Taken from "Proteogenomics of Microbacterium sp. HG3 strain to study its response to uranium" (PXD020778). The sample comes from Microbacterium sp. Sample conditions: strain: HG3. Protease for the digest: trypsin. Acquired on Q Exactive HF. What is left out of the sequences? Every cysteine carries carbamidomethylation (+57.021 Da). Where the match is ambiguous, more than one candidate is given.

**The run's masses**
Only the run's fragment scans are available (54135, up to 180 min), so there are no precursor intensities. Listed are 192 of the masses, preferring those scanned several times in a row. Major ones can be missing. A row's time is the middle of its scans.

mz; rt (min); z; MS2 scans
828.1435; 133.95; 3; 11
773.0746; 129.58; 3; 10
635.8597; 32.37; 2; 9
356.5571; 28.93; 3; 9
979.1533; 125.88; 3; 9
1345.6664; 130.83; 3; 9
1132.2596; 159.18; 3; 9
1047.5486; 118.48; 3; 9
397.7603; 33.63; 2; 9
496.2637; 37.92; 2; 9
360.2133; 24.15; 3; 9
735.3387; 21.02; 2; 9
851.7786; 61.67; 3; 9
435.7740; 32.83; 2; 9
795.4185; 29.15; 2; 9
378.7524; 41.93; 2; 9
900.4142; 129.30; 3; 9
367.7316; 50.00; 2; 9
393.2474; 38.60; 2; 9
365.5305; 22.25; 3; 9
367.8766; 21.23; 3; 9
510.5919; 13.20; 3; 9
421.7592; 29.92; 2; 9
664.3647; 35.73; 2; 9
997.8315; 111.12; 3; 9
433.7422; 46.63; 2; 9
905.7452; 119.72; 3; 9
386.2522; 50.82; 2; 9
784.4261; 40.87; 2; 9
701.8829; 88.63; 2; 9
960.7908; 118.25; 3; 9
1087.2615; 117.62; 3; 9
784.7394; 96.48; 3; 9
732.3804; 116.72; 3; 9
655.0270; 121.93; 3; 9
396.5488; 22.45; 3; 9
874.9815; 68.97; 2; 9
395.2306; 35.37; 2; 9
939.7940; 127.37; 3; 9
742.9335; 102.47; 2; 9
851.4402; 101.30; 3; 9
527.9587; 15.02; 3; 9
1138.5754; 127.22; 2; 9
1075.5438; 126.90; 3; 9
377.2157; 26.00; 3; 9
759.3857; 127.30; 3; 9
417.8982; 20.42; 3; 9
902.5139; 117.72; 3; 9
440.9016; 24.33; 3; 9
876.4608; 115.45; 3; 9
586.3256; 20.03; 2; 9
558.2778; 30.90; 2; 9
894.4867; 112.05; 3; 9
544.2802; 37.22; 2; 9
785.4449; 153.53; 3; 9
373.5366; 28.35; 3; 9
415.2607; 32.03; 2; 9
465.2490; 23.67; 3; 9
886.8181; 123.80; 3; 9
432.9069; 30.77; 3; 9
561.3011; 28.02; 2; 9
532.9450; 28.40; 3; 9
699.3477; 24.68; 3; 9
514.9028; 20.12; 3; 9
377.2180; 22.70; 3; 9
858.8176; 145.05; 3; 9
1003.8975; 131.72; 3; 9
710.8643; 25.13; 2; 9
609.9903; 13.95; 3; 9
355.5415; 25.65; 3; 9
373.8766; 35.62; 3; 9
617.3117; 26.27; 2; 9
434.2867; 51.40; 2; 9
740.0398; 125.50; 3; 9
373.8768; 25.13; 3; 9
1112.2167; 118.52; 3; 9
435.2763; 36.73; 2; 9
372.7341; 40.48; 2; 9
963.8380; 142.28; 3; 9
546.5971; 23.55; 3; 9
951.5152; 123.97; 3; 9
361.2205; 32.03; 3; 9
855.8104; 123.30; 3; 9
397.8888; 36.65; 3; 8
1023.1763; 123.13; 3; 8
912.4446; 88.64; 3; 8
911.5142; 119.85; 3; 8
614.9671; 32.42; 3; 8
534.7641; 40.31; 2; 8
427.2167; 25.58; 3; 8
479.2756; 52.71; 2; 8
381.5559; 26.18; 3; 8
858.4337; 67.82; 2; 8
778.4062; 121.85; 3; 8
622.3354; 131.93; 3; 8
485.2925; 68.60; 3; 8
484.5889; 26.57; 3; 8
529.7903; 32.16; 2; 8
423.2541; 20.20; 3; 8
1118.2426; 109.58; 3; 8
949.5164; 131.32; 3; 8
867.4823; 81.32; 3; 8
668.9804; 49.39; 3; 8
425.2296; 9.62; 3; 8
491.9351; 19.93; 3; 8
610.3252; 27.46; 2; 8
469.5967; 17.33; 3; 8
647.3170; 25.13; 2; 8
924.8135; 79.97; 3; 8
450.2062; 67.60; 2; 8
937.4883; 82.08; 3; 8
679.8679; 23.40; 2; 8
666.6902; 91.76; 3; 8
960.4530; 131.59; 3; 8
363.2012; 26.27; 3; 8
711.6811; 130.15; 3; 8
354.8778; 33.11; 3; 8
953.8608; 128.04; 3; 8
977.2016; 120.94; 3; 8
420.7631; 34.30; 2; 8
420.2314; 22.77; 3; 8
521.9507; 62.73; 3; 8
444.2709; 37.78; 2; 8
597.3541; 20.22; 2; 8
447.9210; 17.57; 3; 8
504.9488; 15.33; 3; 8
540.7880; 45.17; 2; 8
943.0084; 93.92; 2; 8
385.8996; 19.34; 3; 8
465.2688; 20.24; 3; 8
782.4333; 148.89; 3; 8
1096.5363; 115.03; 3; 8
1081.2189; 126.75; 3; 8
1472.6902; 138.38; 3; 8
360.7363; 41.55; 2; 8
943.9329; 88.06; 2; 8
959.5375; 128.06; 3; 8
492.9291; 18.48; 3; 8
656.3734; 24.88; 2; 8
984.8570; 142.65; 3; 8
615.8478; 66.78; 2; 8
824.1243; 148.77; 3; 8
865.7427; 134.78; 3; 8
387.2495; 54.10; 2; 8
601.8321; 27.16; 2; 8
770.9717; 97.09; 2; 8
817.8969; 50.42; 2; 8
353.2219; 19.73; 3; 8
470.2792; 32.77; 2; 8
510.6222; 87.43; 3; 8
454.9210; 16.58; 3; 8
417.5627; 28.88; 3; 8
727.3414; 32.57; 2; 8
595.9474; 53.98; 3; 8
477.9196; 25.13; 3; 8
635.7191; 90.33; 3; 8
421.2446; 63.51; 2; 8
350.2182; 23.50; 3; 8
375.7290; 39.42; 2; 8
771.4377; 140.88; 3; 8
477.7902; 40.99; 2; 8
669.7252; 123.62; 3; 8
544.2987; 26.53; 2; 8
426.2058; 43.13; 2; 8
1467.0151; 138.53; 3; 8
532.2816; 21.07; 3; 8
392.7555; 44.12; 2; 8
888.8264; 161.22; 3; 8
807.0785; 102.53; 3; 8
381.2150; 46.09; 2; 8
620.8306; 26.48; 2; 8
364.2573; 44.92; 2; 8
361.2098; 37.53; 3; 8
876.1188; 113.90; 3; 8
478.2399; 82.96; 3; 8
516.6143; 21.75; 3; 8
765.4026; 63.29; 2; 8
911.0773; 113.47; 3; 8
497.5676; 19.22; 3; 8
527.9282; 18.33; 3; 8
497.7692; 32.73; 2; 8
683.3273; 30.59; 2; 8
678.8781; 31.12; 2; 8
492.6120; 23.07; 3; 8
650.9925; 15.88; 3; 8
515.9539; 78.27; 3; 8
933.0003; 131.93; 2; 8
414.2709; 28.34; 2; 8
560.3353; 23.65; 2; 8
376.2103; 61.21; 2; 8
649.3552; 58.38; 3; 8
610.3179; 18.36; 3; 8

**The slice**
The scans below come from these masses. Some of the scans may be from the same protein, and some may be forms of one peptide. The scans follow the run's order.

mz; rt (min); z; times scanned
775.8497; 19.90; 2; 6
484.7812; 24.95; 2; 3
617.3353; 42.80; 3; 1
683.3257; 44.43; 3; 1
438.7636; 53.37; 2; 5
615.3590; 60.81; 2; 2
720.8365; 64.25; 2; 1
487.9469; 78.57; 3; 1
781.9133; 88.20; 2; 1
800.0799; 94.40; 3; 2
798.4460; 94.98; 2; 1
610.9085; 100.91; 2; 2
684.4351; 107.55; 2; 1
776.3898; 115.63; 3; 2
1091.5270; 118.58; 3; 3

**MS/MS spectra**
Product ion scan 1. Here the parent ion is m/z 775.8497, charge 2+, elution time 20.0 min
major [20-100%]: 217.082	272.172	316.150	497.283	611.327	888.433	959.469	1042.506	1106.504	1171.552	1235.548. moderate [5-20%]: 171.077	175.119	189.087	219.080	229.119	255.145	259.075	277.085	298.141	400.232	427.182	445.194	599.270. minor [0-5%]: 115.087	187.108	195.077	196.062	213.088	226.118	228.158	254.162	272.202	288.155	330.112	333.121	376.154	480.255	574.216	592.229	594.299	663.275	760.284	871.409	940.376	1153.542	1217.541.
Best hit: TDVEM[+15.9949]ANYNPQPR
Assignment confidence: almost certain, 99%
Labelled peaks: y1 175.119; a2 189.087; b2 217.082; internal-M[+15.9949]A 219.080; internal-PQ 226.118; internal-VE 229.119; y2-H2O 254.162; y2-NH3 255.145; internal-EM[+15.9949]-H2O 259.075; y2 272.172; internal-EM[+15.9949] 277.085; a3 288.155; b3-H2O 298.141; b3 316.150; internal-M[+15.9949]AN 333.121; internal-VEM[+15.9949] 376.154; y3 400.232; b4-H2O 427.182; b4 445.194; y4-NH3 480.255; y4 497.283; b5-H2O 574.216; b5 592.229; y5-NH3 594.299; b6-CH4SO 599.270; y5 611.327; b7-NH3 760.284; y7-NH3 871.409; y7 888.433; b8 940.376; y8 959.469; y9-CH4SO 1042.506; y9 1106.504; y10-CH4SO 1171.552; y10-H2O 1217.541; y10 1235.548

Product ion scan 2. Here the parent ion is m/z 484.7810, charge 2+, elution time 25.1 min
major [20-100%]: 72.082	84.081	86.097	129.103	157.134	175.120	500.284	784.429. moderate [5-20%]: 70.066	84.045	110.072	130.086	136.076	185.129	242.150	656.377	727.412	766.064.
Best hit: AIGAGVPVER
Assignment confidence: almost certain, 99%
Labelled peaks: immonium P 70.066; immonium V 72.082; immonium E-H2O 84.045; immonium L/I 86.097; a2 157.134; y1 175.120; b2 185.129; b3 242.150; y4 500.284; y6 656.377; y7 727.412; y8 784.429

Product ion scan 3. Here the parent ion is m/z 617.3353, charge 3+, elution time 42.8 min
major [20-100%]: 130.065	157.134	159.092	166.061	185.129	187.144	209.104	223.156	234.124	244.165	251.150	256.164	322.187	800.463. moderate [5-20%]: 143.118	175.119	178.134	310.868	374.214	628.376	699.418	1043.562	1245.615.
Best hit: LHAIAVDSGWTAVREPK
Assignment confidence: almost certain, 99%
Labelled peaks: internal-AI-CO 157.134; immonium W 159.092; internal-AI 185.129; internal-HA 209.104; a2 223.156; y2 244.165; b2 251.150; internal-AIA 256.164; b3 322.187; y5 628.376; y6 699.418; y7 800.463; y9 1043.562; y11 1245.615

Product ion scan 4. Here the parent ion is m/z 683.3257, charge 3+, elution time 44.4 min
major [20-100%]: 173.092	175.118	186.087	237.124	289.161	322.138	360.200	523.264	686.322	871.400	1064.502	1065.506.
Best hit: AATYGVKEEDLGQYYANR
Assignment confidence: highly likely, 90%
Labelled peaks: internal-AT 173.092; y1 175.118; internal-GQ 186.087; y2 289.161; internal-TYG 322.138; y3 360.200; y4 523.264; y5 686.322; y7 871.400; b10 1064.502

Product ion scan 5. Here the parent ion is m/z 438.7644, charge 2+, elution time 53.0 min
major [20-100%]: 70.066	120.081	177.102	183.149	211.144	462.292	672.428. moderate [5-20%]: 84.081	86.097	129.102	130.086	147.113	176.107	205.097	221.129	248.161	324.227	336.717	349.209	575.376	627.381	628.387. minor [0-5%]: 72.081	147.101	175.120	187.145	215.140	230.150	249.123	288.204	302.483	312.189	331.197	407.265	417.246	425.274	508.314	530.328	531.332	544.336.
Best hit: GFPLITTK
Assignment confidence: almost certain, 99%
From: Thymidylate synthase (NMQ05_10325, A0ACD4B214, Microbacterium maritypicum)
Labelled peaks: immonium P 70.066; immonium K-NH3 84.081; immonium L/I 86.097; immonium F 120.081; y1-H2O 129.102; y1-NH3 130.086; y1 147.113; a2 177.102; internal-PL-CO 183.149; internal-IT-CO 187.145; b2 205.097; internal-PL 211.144; internal-IT 215.140; y2-H2O 230.150; y2 248.161; internal-PLI 324.227; y3-H2O 331.197; y6^2 336.717; y3 349.209; internal-PLIT 425.274; y4 462.292; y5 575.376; y6 672.428

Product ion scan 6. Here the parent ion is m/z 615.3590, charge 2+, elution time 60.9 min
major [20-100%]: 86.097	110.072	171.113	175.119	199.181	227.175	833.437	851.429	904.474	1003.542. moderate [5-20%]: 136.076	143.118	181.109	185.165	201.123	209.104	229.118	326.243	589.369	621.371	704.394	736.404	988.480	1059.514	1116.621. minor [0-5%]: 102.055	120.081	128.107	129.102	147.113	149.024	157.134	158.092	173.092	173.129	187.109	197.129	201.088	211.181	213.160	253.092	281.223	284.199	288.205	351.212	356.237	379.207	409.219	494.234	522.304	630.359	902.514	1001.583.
Best hit: ILVAEDSTLLR
Assignment confidence: almost certain, 99%
Labelled peaks: immonium L/I 86.097; immonium E 102.055; internal-VA-CO 143.118; y1-NH3 158.092; internal-VA 171.113; internal-AE-CO 173.092; y1 175.119; internal-LV-CO 185.165; a2 199.181; internal-AE 201.088; internal-LV 213.160; b2 227.175; internal-LVA 284.199; y2 288.205; b3 326.243; y5 589.369; y6 704.394; y7 833.437; y8 904.474; y9 1003.542; y10 1116.621

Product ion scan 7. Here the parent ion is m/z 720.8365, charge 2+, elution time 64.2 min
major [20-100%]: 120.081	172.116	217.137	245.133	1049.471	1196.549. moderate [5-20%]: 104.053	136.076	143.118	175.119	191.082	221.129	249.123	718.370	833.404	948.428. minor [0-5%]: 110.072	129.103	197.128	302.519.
Best hit: MIFTDDTEEALR
Assignment confidence: almost certain, 99%
From: CGNR zinc finger domain-containing protein (PWF71_15160, A0AAJ5VAD8, Microbacterium maritypicum)
Labelled peaks: immonium M 104.053; immonium F 120.081; y1 175.119; a2 217.137; internal-FT-CO 221.129; b2 245.133; internal-FT 249.123; y6 718.370; y7 833.404; y8 948.428; y9 1049.471; y10 1196.549

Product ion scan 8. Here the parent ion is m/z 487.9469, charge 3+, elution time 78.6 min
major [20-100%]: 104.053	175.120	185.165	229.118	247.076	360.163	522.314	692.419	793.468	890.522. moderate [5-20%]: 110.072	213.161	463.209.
Best hit: MDLVLPTGLPLHR
Assignment confidence: almost certain, 99%
Labelled peaks: immonium M 104.053; immonium H 110.072; y1 175.120; internal-LV-CO 185.165; internal-LV 213.161; internal-DL 229.118; b2 247.076; b3 360.163; y4 522.314; y6 692.419; y7 793.468; y8 890.522

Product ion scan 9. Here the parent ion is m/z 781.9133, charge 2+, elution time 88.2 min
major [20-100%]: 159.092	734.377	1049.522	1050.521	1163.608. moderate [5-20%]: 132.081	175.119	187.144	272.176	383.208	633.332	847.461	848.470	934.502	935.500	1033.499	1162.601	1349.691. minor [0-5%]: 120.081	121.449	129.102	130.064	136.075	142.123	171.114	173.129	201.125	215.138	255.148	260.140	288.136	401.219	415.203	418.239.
Best hit: LTWLDSITSQSVGR
Assignment confidence: almost certain, 99%
Labelled peaks: immonium W 159.092; internal-SI-CO 173.129; y1 175.119; a2 187.144; internal-SI 201.125; b2 215.138; internal-TW-CO 260.140; internal-TW 288.136; b3-H2O 383.208; b3 401.219; y4 418.239; y6 633.332; y7 734.377; y8 847.461; y8 iso1 848.470; y9 934.502; y9 iso1 935.500; y10 1049.522; y11 1162.601

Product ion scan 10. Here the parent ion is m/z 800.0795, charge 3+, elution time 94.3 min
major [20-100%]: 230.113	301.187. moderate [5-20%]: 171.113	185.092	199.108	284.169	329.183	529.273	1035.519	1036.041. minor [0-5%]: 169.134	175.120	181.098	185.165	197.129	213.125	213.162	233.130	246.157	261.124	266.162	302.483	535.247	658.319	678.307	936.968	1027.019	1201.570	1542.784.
Best hit: SAAVPTPYEDLLRDVLESGTHK
Assignment confidence: about even, 60%
Close rivals: something else (about even, 40%)
From: Thymidylate synthase (NMQ05_10325, A0ACD4B214, Microbacterium maritypicum), if the peptide is right
Labelled peaks: internal-VP-CO 169.134; internal-AV 171.113; internal-PT-H2O 181.098; internal-VL-CO 185.165; internal-VP 197.129; internal-PT 199.108; internal-VL 213.162; b3 230.113; internal-PY-CO 233.130; internal-PY 261.124; y2-H2O 266.162; y2 284.169; a4 301.187; b4 329.183; y5 529.273; y6 658.319; y18-NH3^2 1027.019; y18^2 1035.519

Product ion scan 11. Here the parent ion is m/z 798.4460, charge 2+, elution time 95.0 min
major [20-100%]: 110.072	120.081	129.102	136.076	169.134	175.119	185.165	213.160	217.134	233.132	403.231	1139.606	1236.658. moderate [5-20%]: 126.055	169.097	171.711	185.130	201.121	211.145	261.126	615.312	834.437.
Best hit: LVFPPASGVLPDLDR
Assignment confidence: highly likely, 90%
Labelled peaks: immonium F 120.081; internal-PA 169.097; y1 175.119; a2 185.165; internal-LP 211.145; b2 213.160; y3 403.231; y5 615.312; y11 1139.606; y12 1236.658

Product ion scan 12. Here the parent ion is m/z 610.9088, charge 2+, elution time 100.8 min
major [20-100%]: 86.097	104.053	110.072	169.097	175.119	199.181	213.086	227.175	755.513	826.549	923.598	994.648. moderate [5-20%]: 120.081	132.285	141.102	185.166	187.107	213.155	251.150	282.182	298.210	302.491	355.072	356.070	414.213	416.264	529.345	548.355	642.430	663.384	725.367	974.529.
Best hit: LLAPALLLLQR
Assignment confidence: almost certain, 99%
Labelled peaks: immonium L/I 86.097; internal-AP-CO 141.102; internal-AP 169.097; y1 175.119; a2 199.181; b2 227.175; internal-LAP 282.182; b3 298.210; y3 416.264; y4 529.345; y5 642.430; y6 755.513; y7 826.549; y8 923.598; y9 994.648
Probable co-eluting peptide: HLYVPDMPDVDLFLR, charge 3, m/z 610.65; its peaks: b2 251.150; b3 414.213; y4 548.355; y5 663.384; y8 974.529

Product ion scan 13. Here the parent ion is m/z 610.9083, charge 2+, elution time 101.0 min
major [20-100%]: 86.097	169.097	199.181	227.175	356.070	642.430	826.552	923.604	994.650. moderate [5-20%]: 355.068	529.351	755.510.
Same precursor as scan 12 and at about the same time. Shared peaks include that scan's b2, y4, y5, y6, y7, y8 and y9.
Best hit: LLAPALLLLQR
Assignment confidence: almost certain, 99%
Labelled peaks: immonium L/I 86.097; internal-AP 169.097; a2 199.181; b2 227.175; y4 529.351; y5 642.430; y6 755.510; y7 826.552; y8 923.604; y9 994.650

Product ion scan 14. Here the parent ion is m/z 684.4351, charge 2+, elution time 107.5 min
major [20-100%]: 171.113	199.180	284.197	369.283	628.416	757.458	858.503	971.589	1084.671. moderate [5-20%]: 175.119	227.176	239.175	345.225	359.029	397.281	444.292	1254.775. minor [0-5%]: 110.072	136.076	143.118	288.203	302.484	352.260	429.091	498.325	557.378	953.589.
Best hit: IGLILTEALVGLR
Assignment confidence: almost certain, 99%
Labelled peaks: a2 143.118; b2 171.113; y1 175.119; internal-LI-CO 199.180; internal-LI 227.176; b3 284.197; y2 288.203; y3 345.225; a4 369.283; b4 397.281; y4 444.292; y5 557.378; y6 628.416; y7 757.458; y8 858.503; y9 971.589; y10 1084.671; y12 1254.775

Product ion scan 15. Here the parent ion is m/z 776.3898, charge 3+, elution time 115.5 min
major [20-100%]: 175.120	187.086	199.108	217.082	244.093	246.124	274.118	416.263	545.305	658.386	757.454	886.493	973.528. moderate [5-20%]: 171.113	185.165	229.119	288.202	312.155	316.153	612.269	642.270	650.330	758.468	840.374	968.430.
Best hit: SWPTPDGGSIDQLSEVIEQIR
Assignment confidence: highly likely, 90%
From: Thymidylate synthase (NMQ05_10325, A0ACD4B214, Microbacterium maritypicum)
Labelled peaks: internal-PT-CO 171.113; y1 175.120; internal-PT 199.108; internal-SE 217.082; internal-ID 229.119; internal-DQ 244.093; a2 246.124; b2 274.118; y2 288.202; y3 416.263; y4 545.305; y5 658.386; y6 757.454; y7 886.493; y8 973.528

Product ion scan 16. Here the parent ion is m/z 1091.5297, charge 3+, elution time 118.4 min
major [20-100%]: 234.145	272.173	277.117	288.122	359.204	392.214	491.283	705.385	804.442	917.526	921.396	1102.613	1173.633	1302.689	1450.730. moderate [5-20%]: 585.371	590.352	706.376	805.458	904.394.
Best hit: none found
Part of the spectrum fits: TADAGDYNLGQELTVDGTFEAGQLVDVVGTSK, charge 3, m/z 1090.86; its peaks: y2 234.145; y4 392.214; y5 491.283; y6 590.352; y8 804.442; y9 917.526; b9 921.396; y11 1102.613; y13 1302.689

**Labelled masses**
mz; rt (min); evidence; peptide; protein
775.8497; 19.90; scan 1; TDVEM[+15.9949]ANYNPQPR; -
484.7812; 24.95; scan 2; AIGAGVPVER; -
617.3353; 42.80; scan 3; LHAIAVDSGWTAVREPK; -
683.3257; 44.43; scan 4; AATYGVKEEDLGQYYANR; -
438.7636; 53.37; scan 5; GFPLITTK; Thymidylate synthase (A0ACD4B214)
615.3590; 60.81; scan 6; ILVAEDSTLLR; -
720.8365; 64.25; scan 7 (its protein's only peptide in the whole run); MIFTDDTEEALR; CGNR zinc finger domain-containing protein (A0AAJ5VAD8) (rests on one peptide)
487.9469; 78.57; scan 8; MDLVLPTGLPLHR; -
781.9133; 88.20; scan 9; LTWLDSITSQSVGR; -
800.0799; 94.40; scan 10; SAAVPTPYEDLLRDVLESGTHK (uncertain); Thymidylate synthase (A0ACD4B214), if the peptide is right
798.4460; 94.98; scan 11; LVFPPASGVLPDLDR; -
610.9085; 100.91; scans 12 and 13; LLAPALLLLQR; -
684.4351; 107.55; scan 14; IGLILTEALVGLR; -
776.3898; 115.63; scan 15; SWPTPDGGSIDQLSEVIEQIR; Thymidylate synthase (A0ACD4B214)
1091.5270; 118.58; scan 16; unlabelled; -

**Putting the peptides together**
- Scans 5 and 15: 2 peptides of Thymidylate synthase (NMQ05_10325, A0ACD4B214, Microbacterium maritypicum). These scans cover residues 46-53 and 105-125 of its 269 residues. Scan 10 may belong here too.